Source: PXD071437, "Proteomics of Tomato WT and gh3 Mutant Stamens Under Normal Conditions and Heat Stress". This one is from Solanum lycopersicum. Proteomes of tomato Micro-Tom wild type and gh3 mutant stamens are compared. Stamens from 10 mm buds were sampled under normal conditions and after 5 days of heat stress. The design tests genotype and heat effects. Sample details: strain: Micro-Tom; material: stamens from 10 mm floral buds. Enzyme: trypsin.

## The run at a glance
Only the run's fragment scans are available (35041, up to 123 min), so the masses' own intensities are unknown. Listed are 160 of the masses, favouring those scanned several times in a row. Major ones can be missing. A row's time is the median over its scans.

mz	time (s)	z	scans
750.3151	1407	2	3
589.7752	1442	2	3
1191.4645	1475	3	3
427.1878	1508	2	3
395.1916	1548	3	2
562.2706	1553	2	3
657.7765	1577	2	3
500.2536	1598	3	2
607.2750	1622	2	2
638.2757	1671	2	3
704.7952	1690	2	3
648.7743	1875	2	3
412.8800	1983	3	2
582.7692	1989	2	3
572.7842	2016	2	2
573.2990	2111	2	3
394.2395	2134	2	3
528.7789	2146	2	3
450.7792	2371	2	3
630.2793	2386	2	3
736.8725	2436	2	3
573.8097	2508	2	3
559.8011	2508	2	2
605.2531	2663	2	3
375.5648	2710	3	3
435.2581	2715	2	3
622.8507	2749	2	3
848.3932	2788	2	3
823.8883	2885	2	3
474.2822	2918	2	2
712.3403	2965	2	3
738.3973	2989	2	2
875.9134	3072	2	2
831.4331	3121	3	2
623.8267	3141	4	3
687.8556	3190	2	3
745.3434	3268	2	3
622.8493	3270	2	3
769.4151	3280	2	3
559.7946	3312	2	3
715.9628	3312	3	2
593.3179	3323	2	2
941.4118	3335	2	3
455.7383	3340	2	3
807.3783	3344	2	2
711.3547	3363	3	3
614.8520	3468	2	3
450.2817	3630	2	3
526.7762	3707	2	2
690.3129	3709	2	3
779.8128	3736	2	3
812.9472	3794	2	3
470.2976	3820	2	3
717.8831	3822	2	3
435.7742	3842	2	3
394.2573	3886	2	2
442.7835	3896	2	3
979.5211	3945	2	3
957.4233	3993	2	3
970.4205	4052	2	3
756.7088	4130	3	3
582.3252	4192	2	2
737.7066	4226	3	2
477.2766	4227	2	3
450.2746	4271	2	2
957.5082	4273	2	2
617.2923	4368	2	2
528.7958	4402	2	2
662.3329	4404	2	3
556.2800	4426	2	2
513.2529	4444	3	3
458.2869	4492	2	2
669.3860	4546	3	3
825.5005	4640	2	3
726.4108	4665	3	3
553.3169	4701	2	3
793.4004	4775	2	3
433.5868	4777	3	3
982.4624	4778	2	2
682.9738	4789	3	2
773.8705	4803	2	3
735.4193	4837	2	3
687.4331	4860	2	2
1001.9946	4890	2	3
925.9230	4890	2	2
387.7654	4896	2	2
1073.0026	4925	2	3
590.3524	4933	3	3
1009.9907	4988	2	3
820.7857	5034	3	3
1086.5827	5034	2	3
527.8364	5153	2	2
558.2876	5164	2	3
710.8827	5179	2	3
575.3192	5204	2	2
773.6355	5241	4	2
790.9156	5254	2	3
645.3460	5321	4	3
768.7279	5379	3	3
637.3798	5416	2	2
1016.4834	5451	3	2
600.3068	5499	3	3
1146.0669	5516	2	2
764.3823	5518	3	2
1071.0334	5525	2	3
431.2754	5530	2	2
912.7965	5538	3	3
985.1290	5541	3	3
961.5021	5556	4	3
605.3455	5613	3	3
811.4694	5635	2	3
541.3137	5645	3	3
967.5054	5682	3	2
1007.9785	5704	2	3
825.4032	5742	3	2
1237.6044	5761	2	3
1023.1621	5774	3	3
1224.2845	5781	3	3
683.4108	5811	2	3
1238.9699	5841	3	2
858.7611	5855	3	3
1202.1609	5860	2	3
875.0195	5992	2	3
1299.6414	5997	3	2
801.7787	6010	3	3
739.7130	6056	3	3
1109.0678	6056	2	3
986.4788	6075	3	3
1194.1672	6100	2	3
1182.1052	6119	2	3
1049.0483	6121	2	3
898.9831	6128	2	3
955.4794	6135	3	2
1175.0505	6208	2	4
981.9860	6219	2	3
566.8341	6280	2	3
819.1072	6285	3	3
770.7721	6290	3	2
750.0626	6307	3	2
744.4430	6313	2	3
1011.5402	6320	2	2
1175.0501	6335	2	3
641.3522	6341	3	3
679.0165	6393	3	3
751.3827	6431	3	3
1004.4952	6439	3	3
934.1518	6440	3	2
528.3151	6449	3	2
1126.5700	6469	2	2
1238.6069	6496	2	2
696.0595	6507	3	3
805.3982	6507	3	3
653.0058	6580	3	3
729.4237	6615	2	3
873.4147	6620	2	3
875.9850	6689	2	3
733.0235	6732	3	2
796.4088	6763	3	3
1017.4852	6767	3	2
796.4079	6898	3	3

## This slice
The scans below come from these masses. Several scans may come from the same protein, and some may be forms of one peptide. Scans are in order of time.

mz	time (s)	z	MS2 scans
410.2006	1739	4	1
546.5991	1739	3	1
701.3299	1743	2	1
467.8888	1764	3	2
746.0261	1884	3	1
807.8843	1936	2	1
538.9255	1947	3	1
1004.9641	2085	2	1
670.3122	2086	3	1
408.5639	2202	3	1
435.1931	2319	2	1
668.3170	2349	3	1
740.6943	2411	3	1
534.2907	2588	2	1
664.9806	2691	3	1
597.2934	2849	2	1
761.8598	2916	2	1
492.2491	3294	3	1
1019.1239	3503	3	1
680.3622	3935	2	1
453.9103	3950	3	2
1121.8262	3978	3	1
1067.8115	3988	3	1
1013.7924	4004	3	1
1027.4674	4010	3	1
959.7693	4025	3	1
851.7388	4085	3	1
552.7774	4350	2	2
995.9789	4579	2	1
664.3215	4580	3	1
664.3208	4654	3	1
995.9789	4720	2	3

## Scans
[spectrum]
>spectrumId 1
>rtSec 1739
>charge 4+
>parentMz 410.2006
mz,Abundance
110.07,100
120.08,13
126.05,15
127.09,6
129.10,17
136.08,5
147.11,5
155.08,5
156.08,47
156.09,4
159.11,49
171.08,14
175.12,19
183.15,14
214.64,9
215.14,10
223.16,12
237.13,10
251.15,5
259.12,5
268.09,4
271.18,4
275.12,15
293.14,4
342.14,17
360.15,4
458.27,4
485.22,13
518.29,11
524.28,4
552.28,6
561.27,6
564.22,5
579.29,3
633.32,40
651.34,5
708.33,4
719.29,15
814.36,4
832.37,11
Fragment assignments:
y1	156.08
y2	293.14
y4^2	259.12
y6	719.29
y7	832.37
y8^2	485.22
y2-18	275.12
y7-18	814.36
b4-18	342.14
b6-18	552.28
b7-18	651.34
int(GP-28)	127.09
int(GP)	155.08
int(HI-28)	223.16
int(VH)	237.13
int(HI)	251.15
immonium H	110.07
Peptide: QSSGPIVHISDSHHH
Certainty: confident

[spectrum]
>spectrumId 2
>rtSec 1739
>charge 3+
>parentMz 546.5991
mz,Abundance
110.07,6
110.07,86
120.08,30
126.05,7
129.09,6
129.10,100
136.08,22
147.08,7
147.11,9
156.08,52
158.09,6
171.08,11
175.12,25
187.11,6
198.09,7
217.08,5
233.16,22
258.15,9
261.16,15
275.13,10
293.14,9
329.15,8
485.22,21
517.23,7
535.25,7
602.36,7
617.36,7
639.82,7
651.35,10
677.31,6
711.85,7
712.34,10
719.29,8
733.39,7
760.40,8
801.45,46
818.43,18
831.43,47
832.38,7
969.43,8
Same neutral mass as scan 1, in a different charge state and at about the same time. Shared peaks include that scan's y1, y2, y6, y7 and y8^2.
Fragment assignments:
y1	156.08
y2	293.14
y4	517.23
y6	719.29
y7	832.38
y8	969.43
y8^2	485.22
y11^2	639.82
y13^2	711.85
y2-18	275.13
b2-18	198.09
b7-18	651.35
int(SSGP)	329.15
immonium H	110.07
y13^2 isotope	712.34
Peptide: QSSGPIVHISDSHHH
Certainty: confident

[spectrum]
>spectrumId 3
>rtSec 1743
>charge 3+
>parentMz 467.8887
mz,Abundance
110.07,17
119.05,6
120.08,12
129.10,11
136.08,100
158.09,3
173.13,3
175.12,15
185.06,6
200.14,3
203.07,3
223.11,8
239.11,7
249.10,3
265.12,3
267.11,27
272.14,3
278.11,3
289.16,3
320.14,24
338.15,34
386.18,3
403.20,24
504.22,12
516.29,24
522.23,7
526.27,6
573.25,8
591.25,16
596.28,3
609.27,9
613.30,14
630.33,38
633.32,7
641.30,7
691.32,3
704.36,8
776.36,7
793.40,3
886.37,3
Fragment assignments:
y1	175.12
y2	289.16
y3	403.20
y4	516.29
y5	630.33
y6	793.40
b2	267.11
b3	338.15
b5	522.23
b6	609.27
b8	886.37
y1-17	158.09
y2-17	272.14
y3-17	386.18
y5-17	613.30
y6-17	776.36
b2-18	249.10
b3-18	320.14
b5-18	504.22
b6-18	591.25
a2	239.11
int(YN)	278.11
immonium H	110.07
immonium Y	136.08
Peptide: HEAPSSYNLNNR
Certainty: confident

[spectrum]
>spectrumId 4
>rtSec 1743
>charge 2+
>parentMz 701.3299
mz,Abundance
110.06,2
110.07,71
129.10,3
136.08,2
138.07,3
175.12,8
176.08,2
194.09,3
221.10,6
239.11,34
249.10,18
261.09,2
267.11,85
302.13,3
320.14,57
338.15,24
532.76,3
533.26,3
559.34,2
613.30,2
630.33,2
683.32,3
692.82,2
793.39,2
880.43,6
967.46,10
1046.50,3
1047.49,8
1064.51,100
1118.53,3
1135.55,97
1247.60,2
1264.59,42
The same neutral mass as scan 3, at another charge and at about the same time. The peaks in common include scan 3's b2, b3, y1, y5 and y6.
Fragment assignments:
y1	175.12
y5	630.33
y6	793.39
y7	880.43
y8	967.46
y9	1064.51
y9^2	532.76
y10	1135.55
y11	1264.59
b2	267.11
b3	338.15
y5-17	613.30
y9-18	1046.50
y9-17	1047.49
y10-17	1118.53
b2-18	249.10
b3-18	320.14
a2	239.11
immonium H	110.07
immonium Y	136.08
Peptide: HEAPSSYNLNNR
Certainty: confident

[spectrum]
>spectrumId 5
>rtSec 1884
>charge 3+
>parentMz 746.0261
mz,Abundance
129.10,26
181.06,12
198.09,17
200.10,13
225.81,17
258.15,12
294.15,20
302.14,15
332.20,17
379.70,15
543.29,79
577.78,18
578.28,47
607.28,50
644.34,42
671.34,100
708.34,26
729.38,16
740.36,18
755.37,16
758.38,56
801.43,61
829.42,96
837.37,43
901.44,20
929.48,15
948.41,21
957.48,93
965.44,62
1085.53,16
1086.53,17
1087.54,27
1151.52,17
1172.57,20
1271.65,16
Fragment assignments:
y2	294.15
y5	607.28
y6	708.34
y7	837.37
y8	965.44
y10	1151.52
b5	543.29
b6	671.34
b7	758.38
b7^2	379.70
b8	829.42
b9	957.48
b10	1085.53
b11	1172.57
b12	1271.65
y1-18	129.10
y6-64	644.34
y8-64	901.44
y8-17	948.41
y10-64	1087.54
b11-18^2	577.78
b11-17^2	578.28
a8	801.43
a9	929.48
parent-17^3	740.36
int(AQ)	200.10
b10 isotope	1086.53
Peptide: ARDTVQSAQQSVQETGQQM[Oxidation]K
Certainty: confident

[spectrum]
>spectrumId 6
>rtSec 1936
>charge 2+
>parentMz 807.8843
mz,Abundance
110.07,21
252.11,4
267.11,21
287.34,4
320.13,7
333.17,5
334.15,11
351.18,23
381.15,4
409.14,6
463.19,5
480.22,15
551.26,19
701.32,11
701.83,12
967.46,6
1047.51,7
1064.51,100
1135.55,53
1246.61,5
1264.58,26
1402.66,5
Relative to scan 4, this peptide measures about 213.11 Da heavier. Recurring here: scan 4's y8, y9, y10 and y11. Moved by the same mass: that scan's b2 to 480.22 (b4 here), b3 to 551.26 (b5 here).
Fragment assignments:
y8	967.46
y9	1064.51
y10	1135.55
y11	1264.58
y12^2	701.32
b3	351.18
b4	480.22
b5	551.26
b3-18	333.17
b3-17	334.15
b4-17	463.19
int(NH)	252.11
int(HE)	267.11
int(NHE)	381.15
immonium H	110.07
Peptide: VNHEAPSSYNLNNR
Certainty: fairly confident

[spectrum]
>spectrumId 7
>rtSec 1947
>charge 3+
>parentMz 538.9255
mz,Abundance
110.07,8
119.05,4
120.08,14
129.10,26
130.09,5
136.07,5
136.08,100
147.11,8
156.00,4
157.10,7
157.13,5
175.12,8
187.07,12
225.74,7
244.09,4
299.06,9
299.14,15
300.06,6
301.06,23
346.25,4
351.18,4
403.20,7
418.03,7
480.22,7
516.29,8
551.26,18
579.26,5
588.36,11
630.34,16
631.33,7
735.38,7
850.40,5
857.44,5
The same neutral mass as scan 6, at another charge and at about the same time. Shared peaks include scan 6's b3, b4 and b5.
Fragment assignments:
y1	175.12
y3	403.20
y4	516.29
y5	630.34
b3	351.18
b4	480.22
b5	551.26
immonium H	110.07
immonium Y	136.08
Peptide: VNHEAPSSYNLNNR
Certainty: confident

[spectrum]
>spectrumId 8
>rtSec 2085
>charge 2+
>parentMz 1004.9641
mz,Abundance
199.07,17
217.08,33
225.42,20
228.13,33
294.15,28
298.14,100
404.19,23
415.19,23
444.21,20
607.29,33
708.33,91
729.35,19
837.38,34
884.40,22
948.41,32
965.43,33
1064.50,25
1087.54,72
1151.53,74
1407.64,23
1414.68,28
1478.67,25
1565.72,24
Against scan 5, the neutral mass is about 227.14 Da lighter. The peaks in common include scan 5's y2, y5, y6, y7, y8 and y10. Shifted by that mass: scan 5's b6 to 444.21 (b4 here).
Fragment assignments:
y2	294.15
y5	607.29
y6	708.33
y7	837.38
y8	965.43
y9	1064.50
y10	1151.53
y12	1407.64
y13	1478.67
y14	1565.72
b2	217.08
b4	444.21
y3-18	404.19
y8-17	948.41
y10-64	1087.54
y13-64	1414.68
b2-18	199.07
b3-18	298.14
int(VQ)	228.13
int(QSAQ)	415.19
Peptide: DTVQSAQQSVQETGQQM[Oxidation]K
Certainty: confident

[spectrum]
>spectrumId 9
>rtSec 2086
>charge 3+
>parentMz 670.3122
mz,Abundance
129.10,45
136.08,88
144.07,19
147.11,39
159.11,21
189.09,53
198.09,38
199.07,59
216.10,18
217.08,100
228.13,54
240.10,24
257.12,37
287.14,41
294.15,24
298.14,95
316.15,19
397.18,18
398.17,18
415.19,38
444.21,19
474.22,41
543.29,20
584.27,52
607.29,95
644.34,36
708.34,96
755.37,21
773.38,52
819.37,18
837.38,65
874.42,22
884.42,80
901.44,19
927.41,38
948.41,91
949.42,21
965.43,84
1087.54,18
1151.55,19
The same neutral mass as scan 8, at another charge and at about the same time. The peaks in common include scan 8's b2, b4, y2, y5, y6, y7, y8 and y10.
Fragment assignments:
y1	147.11
y2	294.15
y5	607.29
y6	708.34
y7	837.38
y8	965.43
y10	1151.55
b2	217.08
b3	316.15
b4	444.21
y1-18	129.10
y5-64	543.29
y6-64	644.34
y7-64	773.38
y7-18	819.37
y8-64	901.44
y8-17	948.41
y8-18^2	474.22
y10-64	1087.54
b2-18	199.07
b3-18	298.14
b6-18	584.27
b9-18	927.41
a2	189.09
int(QS-18)	198.09
int(QS)	216.10
int(VQ)	228.13
int(QQ)	257.12
int(QSA)	287.14
int(QSAQ)	415.19
Peptide: DTVQSAQQSVQETGQQM[Oxidation]K
Certainty: confident

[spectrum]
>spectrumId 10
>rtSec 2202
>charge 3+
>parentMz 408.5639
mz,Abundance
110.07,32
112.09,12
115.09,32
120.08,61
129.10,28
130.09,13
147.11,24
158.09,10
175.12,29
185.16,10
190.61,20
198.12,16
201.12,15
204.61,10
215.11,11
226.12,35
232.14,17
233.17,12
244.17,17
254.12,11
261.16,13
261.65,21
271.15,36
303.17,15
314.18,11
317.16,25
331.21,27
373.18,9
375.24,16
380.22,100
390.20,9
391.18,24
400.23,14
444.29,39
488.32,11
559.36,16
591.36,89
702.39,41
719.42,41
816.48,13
Fragment assignments:
y1	175.12
y2	232.14
y3	331.21
y4	444.29
y5	591.36
y6	719.42
y7	816.48
b2	271.15
b3^2	204.61
b5^2	317.16
y1-17	158.09
y2-17	215.11
y3-17	314.18
y6-17	702.39
y7-17^2	400.23
b2-17	254.12
b3-18	390.20
b3-17	391.18
a3	380.22
int(PQ-28)	198.12
int(PQ)	226.12
int(FL-28)	233.17
int(FL)	261.16
int(PQF)	373.18
immonium H	110.07
immonium R-17	112.09
immonium F	120.08
Peptide: RNHPQFLVGR
Certainty: confident

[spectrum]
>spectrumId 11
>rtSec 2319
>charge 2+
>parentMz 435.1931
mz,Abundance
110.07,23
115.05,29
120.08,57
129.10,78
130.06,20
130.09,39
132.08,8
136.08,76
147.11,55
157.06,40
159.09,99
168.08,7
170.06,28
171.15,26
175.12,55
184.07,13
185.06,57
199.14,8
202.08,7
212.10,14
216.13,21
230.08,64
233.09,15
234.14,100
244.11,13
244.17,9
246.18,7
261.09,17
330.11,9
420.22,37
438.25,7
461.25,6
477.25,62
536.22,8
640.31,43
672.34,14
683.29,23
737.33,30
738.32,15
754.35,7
Fragment assignments:
y1	147.11
y2	234.14
y3	420.22
y4	477.25
y5	640.31
b2	230.08
y1-18	129.10
y1-17	130.09
y2-18	216.13
y6-18	737.33
a2	202.08
int(GW)	244.11
immonium Y	136.08
immonium W	159.09
Peptide: NDYGWSK
Certainty: confident

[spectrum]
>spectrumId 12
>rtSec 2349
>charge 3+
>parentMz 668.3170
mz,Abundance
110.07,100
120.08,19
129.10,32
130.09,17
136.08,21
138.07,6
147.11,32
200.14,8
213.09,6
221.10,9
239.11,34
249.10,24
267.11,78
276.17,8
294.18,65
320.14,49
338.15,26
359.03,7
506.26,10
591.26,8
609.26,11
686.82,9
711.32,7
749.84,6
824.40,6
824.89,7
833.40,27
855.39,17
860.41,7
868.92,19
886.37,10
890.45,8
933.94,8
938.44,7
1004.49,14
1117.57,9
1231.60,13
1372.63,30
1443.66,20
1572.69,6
Compared with scan 4, this peptide measures about 601.28 Da heavier. The peaks in common include scan 4's b2 and b3. Moved by the same mass, divided by the ion's charge: that scan's y9^2 to 833.40 (y14^2 here).
Fragment assignments:
y1	147.11
y2	294.18
y4	506.26
y7	890.45
y8	1004.49
y9	1117.57
y14^2	833.40
y15^2	868.92
b2	267.11
b3	338.15
b6	609.26
b8	886.37
b15^2	855.39
y1-18	129.10
y1-17	130.09
y2-18	276.17
y14-18^2	824.40
y14-17^2	824.89
y15-17^2	860.41
b2-18	249.10
b3-18	320.14
b6-18	591.26
a2	239.11
int(PD)	213.09
immonium H	110.07
immonium F	120.08
immonium Y	136.08
Peptide: HEAPSSYNLNNRNPDFK
Certainty: confident

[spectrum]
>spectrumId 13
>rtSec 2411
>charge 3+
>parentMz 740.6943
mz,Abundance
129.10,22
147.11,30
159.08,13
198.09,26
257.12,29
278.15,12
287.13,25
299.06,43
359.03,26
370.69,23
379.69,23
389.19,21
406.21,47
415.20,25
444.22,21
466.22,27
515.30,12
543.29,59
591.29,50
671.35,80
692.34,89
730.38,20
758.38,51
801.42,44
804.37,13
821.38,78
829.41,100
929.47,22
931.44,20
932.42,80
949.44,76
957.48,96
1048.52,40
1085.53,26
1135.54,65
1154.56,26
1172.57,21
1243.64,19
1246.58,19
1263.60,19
Against scan 5, this peptide measures about 16.00 Da lighter. The peaks in common include that scan's b5, b6, b7, b7^2, b8, b9, b10 and b11. Moved by the same mass: scan 5's y2 to 278.15, y5 to 591.29, y6 to 692.34, y7 to 821.38, y8 to 949.44.
Fragment assignments:
y1	147.11
y2	278.15
y3	406.21
y5	591.29
y6	692.34
y7	821.38
y8	949.44
y9	1048.52
y10	1135.54
y11	1263.60
b4	444.22
b5	543.29
b6	671.35
b7	758.38
b7^2	379.69
b8	829.41
b9	957.48
b10	1085.53
b11	1172.57
y1-18	129.10
y3-17	389.19
y7-17	804.37
y8-18	931.44
y8-17	932.42
y8-18^2	466.22
y11-17	1246.58
b7-18^2	370.69
b11-18	1154.56
a7	730.38
a8	801.42
int(SA)	159.08
int(QQ)	257.12
int(QSA)	287.13
Peptide: ARDTVQSAQQSVQETGQQMK
Certainty: confident

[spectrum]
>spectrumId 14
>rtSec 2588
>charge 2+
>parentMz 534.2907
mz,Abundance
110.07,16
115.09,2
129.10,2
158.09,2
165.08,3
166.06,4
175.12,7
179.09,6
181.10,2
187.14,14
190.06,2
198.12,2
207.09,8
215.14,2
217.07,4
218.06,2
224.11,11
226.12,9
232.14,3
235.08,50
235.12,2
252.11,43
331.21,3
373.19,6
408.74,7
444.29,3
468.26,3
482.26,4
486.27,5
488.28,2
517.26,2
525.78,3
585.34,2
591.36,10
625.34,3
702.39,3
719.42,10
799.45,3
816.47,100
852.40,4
Compared with scan 10, the neutral mass is about 156.10 Da lighter. Shared peaks include scan 10's y1, y2, y3, y4, y5, y6 and y7.
Fragment assignments:
y1	175.12
y2	232.14
y3	331.21
y4	444.29
y5	591.36
y6	719.42
y7	816.47
y7^2	408.74
b2	252.11
y1-17	158.09
y6-17	702.39
y7-17	799.45
b2-17	235.08
a2	224.11
parent-17^2	525.78
int(PQ-28)	198.12
int(PQ)	226.12
int(HP)	235.12
int(PQF)	373.19
int(PQFL)	486.27
int(QFLV)	488.28
int(PQFLV)	585.34
immonium H	110.07
Peptide: NHPQFLVGR
Certainty: confident

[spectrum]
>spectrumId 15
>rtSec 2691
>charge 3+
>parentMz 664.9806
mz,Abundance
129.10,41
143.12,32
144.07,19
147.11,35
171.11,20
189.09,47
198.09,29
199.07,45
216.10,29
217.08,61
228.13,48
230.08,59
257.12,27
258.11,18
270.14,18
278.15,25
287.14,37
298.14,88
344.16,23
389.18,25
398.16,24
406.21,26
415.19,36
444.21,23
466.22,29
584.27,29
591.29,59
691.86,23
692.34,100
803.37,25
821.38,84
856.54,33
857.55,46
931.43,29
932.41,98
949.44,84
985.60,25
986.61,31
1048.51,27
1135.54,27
Compared with scan 8, the neutral mass is about 15.99 Da lighter. Shared peaks include scan 8's b2 and b4. Shifted by that mass: scan 8's y2 to 278.15, y5 to 591.29, y6 to 692.34, y7 to 821.38, y8 to 949.44.
Fragment assignments:
y1	147.11
y2	278.15
y3	406.21
y5	591.29
y6	692.34
y7	821.38
y8	949.44
y9	1048.51
y10	1135.54
b2	217.08
b4	444.21
y1-18	129.10
y3-17	389.18
y7-18	803.37
y8-18	931.43
y8-17	932.41
y8-18^2	466.22
b2-18	199.07
b3-18	298.14
b6-18	584.27
a2	189.09
int(QS-18)	198.09
int(QS)	216.10
int(VQ)	228.13
int(QQ)	257.12
int(QE)	258.11
int(QSA)	287.14
int(QQS)	344.16
int(QSAQ)	415.19
Peptide: DTVQSAQQSVQETGQQMK
Certainty: confident

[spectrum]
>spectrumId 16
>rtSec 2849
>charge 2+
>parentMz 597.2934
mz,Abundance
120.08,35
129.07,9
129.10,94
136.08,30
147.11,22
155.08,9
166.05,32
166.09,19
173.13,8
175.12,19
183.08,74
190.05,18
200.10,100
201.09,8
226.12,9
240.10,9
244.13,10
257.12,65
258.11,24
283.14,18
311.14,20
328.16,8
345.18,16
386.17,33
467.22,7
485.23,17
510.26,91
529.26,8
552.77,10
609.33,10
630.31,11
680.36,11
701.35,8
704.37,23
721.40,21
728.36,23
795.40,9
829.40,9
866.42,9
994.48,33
Fragment assignments:
y1	166.09
y4	510.26
y5	609.33
y6	680.36
y7	795.40
y8	866.42
y10	994.48
b2	200.10
b3	257.12
b4	328.16
y11-18^2	552.77
b2-17	183.08
b3-17	240.10
b4-17	311.14
int(GA)	129.07
int(KD)	244.13
int(AAD)	258.11
int(KDT)	345.18
immonium F	120.08
Peptide: AQGAADAVKDTF
Certainty: confident

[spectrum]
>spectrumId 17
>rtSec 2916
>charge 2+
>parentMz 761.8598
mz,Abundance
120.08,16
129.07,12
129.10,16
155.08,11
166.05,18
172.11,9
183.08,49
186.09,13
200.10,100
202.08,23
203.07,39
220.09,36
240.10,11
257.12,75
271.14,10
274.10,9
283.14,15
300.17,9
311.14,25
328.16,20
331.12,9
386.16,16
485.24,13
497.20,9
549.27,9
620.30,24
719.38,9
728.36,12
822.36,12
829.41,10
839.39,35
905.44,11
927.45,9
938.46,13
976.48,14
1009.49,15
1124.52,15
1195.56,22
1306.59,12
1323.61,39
Against scan 16, the neutral mass is about 329.13 Da heavier. Shared peaks include that scan's b2, b3 and b4. Moved by the same mass: scan 16's y4 to 839.39 (y8 here), y5 to 938.46 (y9 here), y6 to 1009.49 (y10 here), y7 to 1124.52 (y11 here), y8 to 1195.56 (y12 here).
Fragment assignments:
y2	220.09
y8	839.39
y9	938.46
y10	1009.49
y11	1124.52
y12	1195.56
y14	1323.61
b2	200.10
b3	257.12
b4	328.16
b10	927.45
y2-18	202.08
y2-17	203.07
y3-17	274.10
y4-17	331.12
y8-17	822.36
y14-17	1306.59
b2-17	183.08
b3-17	240.10
b4-17	311.14
b6-17	497.20
a2	172.11
a4	300.17
int(GA)	129.07
int(QG)	186.09
immonium F	120.08
Peptide: AQGAADAVKDTFGANS
Certainty: confident

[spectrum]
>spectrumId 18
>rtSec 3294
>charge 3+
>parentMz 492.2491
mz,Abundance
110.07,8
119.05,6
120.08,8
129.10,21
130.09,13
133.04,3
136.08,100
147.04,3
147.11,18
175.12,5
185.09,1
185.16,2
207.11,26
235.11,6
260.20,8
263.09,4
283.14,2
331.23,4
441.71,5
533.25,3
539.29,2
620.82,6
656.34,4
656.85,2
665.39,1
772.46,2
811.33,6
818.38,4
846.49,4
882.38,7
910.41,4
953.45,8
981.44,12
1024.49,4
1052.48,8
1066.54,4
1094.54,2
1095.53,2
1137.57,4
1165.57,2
Fragment assignments: no ion series assigned
Peptide: unassigned

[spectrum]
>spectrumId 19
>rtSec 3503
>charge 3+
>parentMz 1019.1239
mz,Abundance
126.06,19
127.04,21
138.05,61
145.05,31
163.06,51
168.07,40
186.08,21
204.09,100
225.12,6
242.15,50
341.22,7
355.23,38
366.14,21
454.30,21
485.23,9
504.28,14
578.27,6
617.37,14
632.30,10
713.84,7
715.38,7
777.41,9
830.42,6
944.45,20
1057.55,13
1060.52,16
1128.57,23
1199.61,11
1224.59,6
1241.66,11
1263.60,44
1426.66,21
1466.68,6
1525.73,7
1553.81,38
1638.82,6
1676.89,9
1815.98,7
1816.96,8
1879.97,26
Fragment assignments:
y5	578.27
y10	1060.52
b2	242.15
b3	355.23
b4	454.30
b5	617.37
b2-17	225.12
HexNAc fragment	138.05
HexNAc-2H2O	168.07
HexNAc-H2O	186.08
HexNAc	204.09
HexHexNAc	366.14
Y0	1676.89
Y1	1879.97
int(QIV)	341.22
int(QIVY)	504.28
Peptide: IQIVYPN[Glycan:HexNAc2Hex6]GTLAM[Oxidation]NAR
Certainty: fairly confident

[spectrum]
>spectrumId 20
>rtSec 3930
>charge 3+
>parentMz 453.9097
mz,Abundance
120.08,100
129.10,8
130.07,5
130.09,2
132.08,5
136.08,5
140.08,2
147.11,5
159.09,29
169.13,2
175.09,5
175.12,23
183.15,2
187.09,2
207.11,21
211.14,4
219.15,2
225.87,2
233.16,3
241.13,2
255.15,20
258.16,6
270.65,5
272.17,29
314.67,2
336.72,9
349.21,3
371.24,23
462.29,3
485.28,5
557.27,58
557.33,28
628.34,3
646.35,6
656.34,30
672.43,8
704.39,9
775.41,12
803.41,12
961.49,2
Fragment assignments:
y1	175.12
y2	272.17
y3	371.24
y5	704.39
b5	557.27
b6	656.34
b7	803.41
y2-17	255.15
y4-17^2	270.65
b2-17^2	120.08
a6	628.34
a7	775.41
immonium W	159.09
Peptide: VREGDVFWVPR
Certainty: confident

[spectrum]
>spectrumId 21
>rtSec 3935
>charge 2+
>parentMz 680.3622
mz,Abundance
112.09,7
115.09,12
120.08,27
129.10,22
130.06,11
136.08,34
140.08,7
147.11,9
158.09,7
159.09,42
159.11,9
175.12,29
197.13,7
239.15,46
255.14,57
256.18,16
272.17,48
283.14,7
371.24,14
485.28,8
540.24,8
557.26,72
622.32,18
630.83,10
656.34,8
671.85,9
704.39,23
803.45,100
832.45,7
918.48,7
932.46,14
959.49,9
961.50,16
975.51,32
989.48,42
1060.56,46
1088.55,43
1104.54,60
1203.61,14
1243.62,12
The same neutral mass as scan 20, in a different charge state and at about the same time. The peaks in common include scan 20's b5, b6, y1, y2, y3 and y5.
Fragment assignments:
y1	175.12
y2	272.17
y3	371.24
y5	704.39
y6	803.45
y7	918.48
y8	975.51
y9	1104.54
y10^2	630.83
b2	256.18
b5	557.26
b6	656.34
b8	989.48
b9	1088.55
y1-17	158.09
y2-17	255.14
y10-17	1243.62
y10-17^2	622.32
b2-17	239.15
b5-17	540.24
a8	961.50
a9	1060.56
parent-17^2	671.85
int(VP)	197.13
immonium R-17	112.09
immonium F	120.08
immonium W	159.09
Peptide: VREGDVFWVPR
Certainty: confident

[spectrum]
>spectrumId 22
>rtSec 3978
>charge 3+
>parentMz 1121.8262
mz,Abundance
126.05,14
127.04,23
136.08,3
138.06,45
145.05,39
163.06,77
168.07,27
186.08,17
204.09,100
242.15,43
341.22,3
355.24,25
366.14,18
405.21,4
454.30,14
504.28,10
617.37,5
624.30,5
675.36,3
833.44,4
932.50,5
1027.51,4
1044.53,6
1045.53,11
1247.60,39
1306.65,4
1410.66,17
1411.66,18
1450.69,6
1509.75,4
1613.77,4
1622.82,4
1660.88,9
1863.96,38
Fragment assignments:
y6	675.36
y8	833.44
y10	1044.53
y12	1306.65
b2	242.15
b3	355.24
b4	454.30
b5	617.37
y10-17	1027.51
HexNAc fragment	138.06
HexNAc-2H2O	168.07
HexNAc-H2O	186.08
HexNAc	204.09
HexHexNAc	366.14
Y1^2	932.50
Y0	1660.88
Y1	1863.96
int(QIV)	341.22
int(QIVY)	504.28
immonium Y	136.08
Peptide: IQIVYPN[Glycan:HexNAc2Hex8]GTLAMNAR
Certainty: fairly confident

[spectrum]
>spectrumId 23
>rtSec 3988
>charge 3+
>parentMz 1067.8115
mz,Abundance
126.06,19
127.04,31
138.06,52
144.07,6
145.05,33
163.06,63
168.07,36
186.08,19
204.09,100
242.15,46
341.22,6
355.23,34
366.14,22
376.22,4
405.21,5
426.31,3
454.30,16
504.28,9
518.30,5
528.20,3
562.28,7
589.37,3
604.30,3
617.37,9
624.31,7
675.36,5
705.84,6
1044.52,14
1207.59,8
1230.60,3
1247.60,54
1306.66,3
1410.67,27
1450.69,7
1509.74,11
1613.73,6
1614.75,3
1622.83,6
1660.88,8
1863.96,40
Fragment assignments:
y5	562.28
y6	675.36
y10	1044.52
y11	1207.59
y11^2	604.30
y12	1306.66
b2	242.15
b3	355.23
b4	454.30
b5	617.37
a4	426.31
a5	589.37
HexNAc fragment	138.06
HexNAc fragment	144.07
HexNAc-2H2O	168.07
HexNAc-H2O	186.08
HexNAc	204.09
HexHexNAc	366.14
Hex2HexNAc	528.20
Y0	1660.88
Y1	1863.96
int(QIV)	341.22
int(IVY)	376.22
int(QIVY)	504.28
Peptide: IQIVYPN[Glycan:HexNAc2Hex7]GTLAMNAR
Certainty: fairly confident

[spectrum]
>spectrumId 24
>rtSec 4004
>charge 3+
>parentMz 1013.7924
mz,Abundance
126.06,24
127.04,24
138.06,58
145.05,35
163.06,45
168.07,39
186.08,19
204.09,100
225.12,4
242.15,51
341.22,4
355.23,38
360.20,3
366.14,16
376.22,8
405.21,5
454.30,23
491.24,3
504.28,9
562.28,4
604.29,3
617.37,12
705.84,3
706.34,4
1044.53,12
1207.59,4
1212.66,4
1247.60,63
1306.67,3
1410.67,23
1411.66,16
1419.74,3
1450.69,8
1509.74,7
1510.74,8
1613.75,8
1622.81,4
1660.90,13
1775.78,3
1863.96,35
Fragment assignments:
y3	360.20
y4	491.24
y5	562.28
y10	1044.53
y11	1207.59
y11^2	604.29
y12	1306.67
y13	1419.74
b2	242.15
b3	355.23
b4	454.30
b5	617.37
b2-17	225.12
HexNAc fragment	138.06
HexNAc-2H2O	168.07
HexNAc-H2O	186.08
HexNAc	204.09
HexHexNAc	366.14
Y0	1660.90
Y1	1863.96
int(QIV)	341.22
int(IVY)	376.22
int(QIVY)	504.28
Peptide: IQIVYPN[Glycan:HexNAc2Hex6]GTLAMNAR
Certainty: fairly confident

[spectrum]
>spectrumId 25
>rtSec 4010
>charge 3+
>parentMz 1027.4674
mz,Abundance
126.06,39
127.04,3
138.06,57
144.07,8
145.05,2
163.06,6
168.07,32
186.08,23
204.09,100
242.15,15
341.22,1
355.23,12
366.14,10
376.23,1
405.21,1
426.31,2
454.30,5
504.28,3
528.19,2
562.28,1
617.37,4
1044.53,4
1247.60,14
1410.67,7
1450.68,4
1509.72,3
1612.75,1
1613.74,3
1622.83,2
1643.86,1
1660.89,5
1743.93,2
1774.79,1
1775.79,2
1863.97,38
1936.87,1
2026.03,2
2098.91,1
Fragment assignments:
y5	562.28
y10	1044.53
b2	242.15
b3	355.23
b4	454.30
b5	617.37
a4	426.31
HexNAc fragment	138.06
HexNAc fragment	144.07
HexNAc-2H2O	168.07
HexNAc-H2O	186.08
HexNAc	204.09
HexHexNAc	366.14
Hex2HexNAc	528.19
Y0	1660.89
Y1	1863.97
int(QIV)	341.22
int(IVY)	376.23
int(QIVY)	504.28
Peptide: IQIVYPN[Glycan:HexNAc3Hex5]GTLAMNAR
Certainty: fairly confident

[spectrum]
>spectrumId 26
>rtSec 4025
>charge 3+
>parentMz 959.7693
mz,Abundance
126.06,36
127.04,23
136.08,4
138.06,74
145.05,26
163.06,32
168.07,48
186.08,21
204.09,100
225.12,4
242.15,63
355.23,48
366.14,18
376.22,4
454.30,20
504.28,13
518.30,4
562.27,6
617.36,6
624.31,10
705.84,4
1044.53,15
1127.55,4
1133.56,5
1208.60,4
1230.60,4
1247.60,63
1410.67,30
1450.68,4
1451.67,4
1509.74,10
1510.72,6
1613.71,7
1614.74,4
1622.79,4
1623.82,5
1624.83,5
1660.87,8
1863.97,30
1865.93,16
Fragment assignments:
y5	562.27
y10	1044.53
b2	242.15
b3	355.23
b4	454.30
b5	617.36
b2-17	225.12
HexNAc fragment	138.06
HexNAc-2H2O	168.07
HexNAc-H2O	186.08
HexNAc	204.09
HexHexNAc	366.14
Y0	1660.87
Y1	1863.97
int(IVY)	376.22
int(QIVY)	504.28
immonium Y	136.08
Peptide: IQIVYPN[Glycan:HexNAc2Hex5]GTLAMNAR
Certainty: fairly confident

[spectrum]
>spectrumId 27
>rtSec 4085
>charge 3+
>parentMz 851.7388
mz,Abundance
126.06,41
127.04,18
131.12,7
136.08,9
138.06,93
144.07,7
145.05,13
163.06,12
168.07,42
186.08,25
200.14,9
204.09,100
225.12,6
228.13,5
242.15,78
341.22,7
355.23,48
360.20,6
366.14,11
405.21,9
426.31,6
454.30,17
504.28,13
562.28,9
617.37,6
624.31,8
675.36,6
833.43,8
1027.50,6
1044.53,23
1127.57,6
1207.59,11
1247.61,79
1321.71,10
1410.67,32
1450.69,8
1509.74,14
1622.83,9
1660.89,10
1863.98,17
Fragment assignments:
y3	360.20
y5	562.28
y6	675.36
y8	833.43
y10	1044.53
y11	1207.59
b2	242.15
b3	355.23
b4	454.30
b5	617.37
y10-17	1027.50
b2-17	225.12
a4	426.31
HexNAc fragment	138.06
HexNAc fragment	144.07
HexNAc-2H2O	168.07
HexNAc-H2O	186.08
HexNAc	204.09
HexHexNAc	366.14
Y0	1660.89
Y1	1863.98
int(QIV)	341.22
int(QIVY)	504.28
immonium Y	136.08
Peptide: IQIVYPN[Glycan:HexNAc2Hex3]GTLAMNAR
Certainty: fairly confident

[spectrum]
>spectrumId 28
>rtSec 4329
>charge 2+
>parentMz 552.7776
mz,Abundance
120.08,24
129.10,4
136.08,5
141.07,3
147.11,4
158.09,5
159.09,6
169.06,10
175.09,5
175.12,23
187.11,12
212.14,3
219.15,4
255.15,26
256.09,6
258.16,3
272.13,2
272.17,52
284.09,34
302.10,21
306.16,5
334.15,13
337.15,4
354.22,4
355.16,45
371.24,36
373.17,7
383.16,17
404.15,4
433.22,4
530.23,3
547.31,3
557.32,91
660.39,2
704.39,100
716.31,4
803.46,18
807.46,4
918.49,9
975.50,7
Compared with scan 20, this peptide measures about 255.17 Da lighter. Recurring here: scan 20's y1, y2, y3 and y5. Moved by the same mass: that scan's b5 to 302.10 (b3 here).
Fragment assignments:
y1	175.12
y2	272.17
y3	371.24
y4	557.32
y5	704.39
y6	803.46
y7	918.49
y8	975.50
b3	302.10
y1-17	158.09
y2-17	255.15
y3-17	354.22
b2-18	169.06
b3-18	284.09
b4-18	383.16
b5-18	530.23
b6-18	716.31
int(GDV)	272.13
int(FW-28)	306.16
int(FW)	334.15
int(VFW)	433.22
immonium F	120.08
immonium W	159.09
Peptide: EGDVFWVPR
Certainty: confident

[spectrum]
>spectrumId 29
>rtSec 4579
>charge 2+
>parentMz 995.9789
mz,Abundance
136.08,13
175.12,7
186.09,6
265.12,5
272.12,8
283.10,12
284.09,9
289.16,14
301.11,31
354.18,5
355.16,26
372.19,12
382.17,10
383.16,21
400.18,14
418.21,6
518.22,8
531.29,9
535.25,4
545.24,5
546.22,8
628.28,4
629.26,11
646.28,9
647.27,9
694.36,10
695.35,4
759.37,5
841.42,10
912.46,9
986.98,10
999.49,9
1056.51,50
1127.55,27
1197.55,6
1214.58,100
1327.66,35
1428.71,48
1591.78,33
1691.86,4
Fragment assignments:
y1	175.12
y2	289.16
y3	418.21
y4	531.29
y5	694.36
y6	841.42
y7	912.46
y8	999.49
y9	1056.51
y10	1127.55
y11	1214.58
y12	1327.66
y13	1428.71
y14	1591.78
b2	186.09
b3	301.11
b4	400.18
y11-17	1197.55
b3-18	283.10
b3-17	284.09
b4-18	382.17
b4-17	383.16
b5-18	545.24
b5-17	546.22
b6-18	646.28
b6-17	647.27
b7-18	759.37
a4	372.19
parent-18^2	986.98
int(YT)	265.12
int(GDV)	272.12
immonium Y	136.08
Peptide: QGDVYTISAGSAFYLENR
Certainty: confident

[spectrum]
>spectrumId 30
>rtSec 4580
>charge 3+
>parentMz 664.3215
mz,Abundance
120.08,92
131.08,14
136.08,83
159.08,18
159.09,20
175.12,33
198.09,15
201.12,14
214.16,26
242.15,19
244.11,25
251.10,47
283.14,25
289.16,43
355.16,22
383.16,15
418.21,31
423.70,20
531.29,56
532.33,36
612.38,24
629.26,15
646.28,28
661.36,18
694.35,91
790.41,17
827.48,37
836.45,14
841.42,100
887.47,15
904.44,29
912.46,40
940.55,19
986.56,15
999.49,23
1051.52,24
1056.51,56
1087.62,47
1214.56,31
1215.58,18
The same neutral mass as scan 29, in a different charge state and at about the same time. Shared peaks include that scan's y2, y3, y4, y5, y6, y7, y8 and y9.
Fragment assignments:
y1	175.12
y2	289.16
y3	418.21
y4	531.29
y5	694.35
y6	841.42
y7	912.46
y8	999.49
y9	1056.51
b4-17	383.16
b6-18	646.28
int(SA-28)	131.08
int(SA)	159.08
int(IS)	201.12
immonium F	120.08
immonium Y	136.08
Peptide: QGDVYTISAGSAFYLENR
Certainty: confident

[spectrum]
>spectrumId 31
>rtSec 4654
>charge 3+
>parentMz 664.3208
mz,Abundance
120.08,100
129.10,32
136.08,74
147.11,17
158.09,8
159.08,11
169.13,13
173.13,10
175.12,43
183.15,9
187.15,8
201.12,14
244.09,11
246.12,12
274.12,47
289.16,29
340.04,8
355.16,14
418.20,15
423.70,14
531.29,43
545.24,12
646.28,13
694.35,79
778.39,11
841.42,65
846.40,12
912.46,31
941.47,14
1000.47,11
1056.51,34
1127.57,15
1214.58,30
The same precursor as scan 30. Shared peaks include scan 30's y1, y2, y3, y4, y5, y6, y7 and y9.
Fragment assignments:
y1	175.12
y2	289.16
y3	418.20
y4	531.29
y5	694.35
y6	841.42
y7	912.46
y9	1056.51
y11	1214.58
b5-18	545.24
b6-18	646.28
b8-18	846.40
a2	158.09
int(SA)	159.08
int(IS-28)	173.13
int(IS)	201.12
int(EN)	244.09
immonium F	120.08
immonium Y	136.08
Peptide: QGDVYTISAGSAFYLENR
Certainty: confident

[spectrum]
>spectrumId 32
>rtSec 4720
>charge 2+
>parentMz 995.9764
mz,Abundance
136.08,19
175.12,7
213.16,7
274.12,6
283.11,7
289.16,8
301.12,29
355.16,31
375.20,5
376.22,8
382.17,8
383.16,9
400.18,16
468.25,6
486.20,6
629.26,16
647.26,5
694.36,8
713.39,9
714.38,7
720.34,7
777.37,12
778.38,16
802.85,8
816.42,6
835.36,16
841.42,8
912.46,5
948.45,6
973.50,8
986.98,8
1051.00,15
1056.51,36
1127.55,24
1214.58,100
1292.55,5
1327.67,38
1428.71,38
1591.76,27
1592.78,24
The same neutral mass as scan 31, at another charge. The peaks in common include scan 31's y1, y2, y5, y6, y7, y9 and y11.
Fragment assignments:
y1	175.12
y2	289.16
y5	694.36
y6	841.42
y7	912.46
y9	1056.51
y10	1127.55
y11	1214.58
y12	1327.67
y13	1428.71
y14	1591.76
b3	301.12
b4	400.18
b7	777.37
b3-18	283.11
b4-18	382.17
b4-17	383.16
b6-17	647.26
parent-18^2	986.98
immonium Y	136.08
Peptide: QGDVYTISAGSAFYLENR
Certainty: confident

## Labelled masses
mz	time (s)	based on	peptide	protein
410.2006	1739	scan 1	QSSGPIVHISDSHHH	Cupin type-1 domain-containing protein (A0A3Q7H0A9)
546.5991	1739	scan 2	QSSGPIVHISDSHHH	Cupin type-1 domain-containing protein (A0A3Q7H0A9)
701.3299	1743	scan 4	HEAPSSYNLNNR	Cupin type-1 domain-containing protein (A0A3Q7H0A9)
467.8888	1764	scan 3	HEAPSSYNLNNR	Cupin type-1 domain-containing protein (A0A3Q7H0A9)
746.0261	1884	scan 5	ARDTVQSAQQSVQETGQQM[Oxidation]K	Stress-induced protein KIN2-like (A0A3Q7FJT9)
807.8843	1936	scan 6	VNHEAPSSYNLNNR	Cupin type-1 domain-containing protein (A0A3Q7H0A9)
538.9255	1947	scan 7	VNHEAPSSYNLNNR	Cupin type-1 domain-containing protein (A0A3Q7H0A9)
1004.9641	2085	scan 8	DTVQSAQQSVQETGQQM[Oxidation]K	Stress-induced protein KIN2-like (A0A3Q7FJT9)
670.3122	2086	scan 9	DTVQSAQQSVQETGQQM[Oxidation]K	Stress-induced protein KIN2-like (A0A3Q7FJT9)
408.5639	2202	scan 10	RNHPQFLVGR	Cupin type-1 domain-containing protein (A0A3Q7H0A9)
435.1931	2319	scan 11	NDYGWSK	Cupin type-1 domain-containing protein (A0A3Q7H0A9)
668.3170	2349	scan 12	HEAPSSYNLNNRNPDFK	Cupin type-1 domain-containing protein (A0A3Q7H0A9)
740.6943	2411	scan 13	ARDTVQSAQQSVQETGQQMK	Stress-induced protein KIN2-like (A0A3Q7FJT9)
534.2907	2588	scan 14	NHPQFLVGR	Cupin type-1 domain-containing protein (A0A3Q7H0A9)
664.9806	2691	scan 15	DTVQSAQQSVQETGQQMK	Stress-induced protein KIN2-like (A0A3Q7FJT9)
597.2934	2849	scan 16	AQGAADAVKDTF	Stress-induced protein KIN2-like (A0A3Q7FJT9)
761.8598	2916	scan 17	AQGAADAVKDTFGANS	Stress-induced protein KIN2-like (A0A3Q7FJT9)
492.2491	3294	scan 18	unlabelled	-
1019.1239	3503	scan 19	IQIVYPN[Glycan:HexNAc2Hex6]GTLAM[Oxidation]NAR	Cupin type-1 domain-containing protein (A0A3Q7H0A9)
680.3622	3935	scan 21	VREGDVFWVPR	Cupin type-1 domain-containing protein (A0A3Q7H0A9)
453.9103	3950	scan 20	VREGDVFWVPR	Cupin type-1 domain-containing protein (A0A3Q7H0A9)
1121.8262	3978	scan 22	IQIVYPN[Glycan:HexNAc2Hex8]GTLAMNAR	Cupin type-1 domain-containing protein (A0A3Q7H0A9)
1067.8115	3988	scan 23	IQIVYPN[Glycan:HexNAc2Hex7]GTLAMNAR	Cupin type-1 domain-containing protein (A0A3Q7H0A9)
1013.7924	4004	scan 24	IQIVYPN[Glycan:HexNAc2Hex6]GTLAMNAR	Cupin type-1 domain-containing protein (A0A3Q7H0A9)
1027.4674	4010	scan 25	IQIVYPN[Glycan:HexNAc3Hex5]GTLAMNAR	Cupin type-1 domain-containing protein (A0A3Q7H0A9)
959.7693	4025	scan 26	IQIVYPN[Glycan:HexNAc2Hex5]GTLAMNAR	Cupin type-1 domain-containing protein (A0A3Q7H0A9)
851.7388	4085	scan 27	IQIVYPN[Glycan:HexNAc2Hex3]GTLAMNAR	Cupin type-1 domain-containing protein (A0A3Q7H0A9)
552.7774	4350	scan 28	EGDVFWVPR	Cupin type-1 domain-containing protein (A0A3Q7H0A9)
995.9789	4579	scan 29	QGDVYTISAGSAFYLENR	Cupin type-1 domain-containing protein (A0A3Q7H0A9)
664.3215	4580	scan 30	QGDVYTISAGSAFYLENR	Cupin type-1 domain-containing protein (A0A3Q7H0A9)
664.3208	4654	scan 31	QGDVYTISAGSAFYLENR	Cupin type-1 domain-containing protein (A0A3Q7H0A9)
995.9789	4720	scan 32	QGDVYTISAGSAFYLENR	Cupin type-1 domain-containing protein (A0A3Q7H0A9)

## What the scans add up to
- Scans 1, 2, 3, 4, 6, 7, 10, 11, 12, 14, 19, 20, 21, 22, 23, 24, 25, 26, 27, 28, 29, 30, 31 and 32: 11 peptides of Cupin type-1 domain-containing protein (A0A3Q7H0A9). These scans cover residues 321-327, 376-401, 426-435, 574-591, 700-714 and 771-789 of its 956 residues.
- Scans 5, 8, 9, 13, 15, 16 and 17: 4 peptides of Stress-induced protein KIN2-like (LOC101258533, A0A3Q7FJT9). These scans cover residues 29-48 and 51-66 of its 66 residues.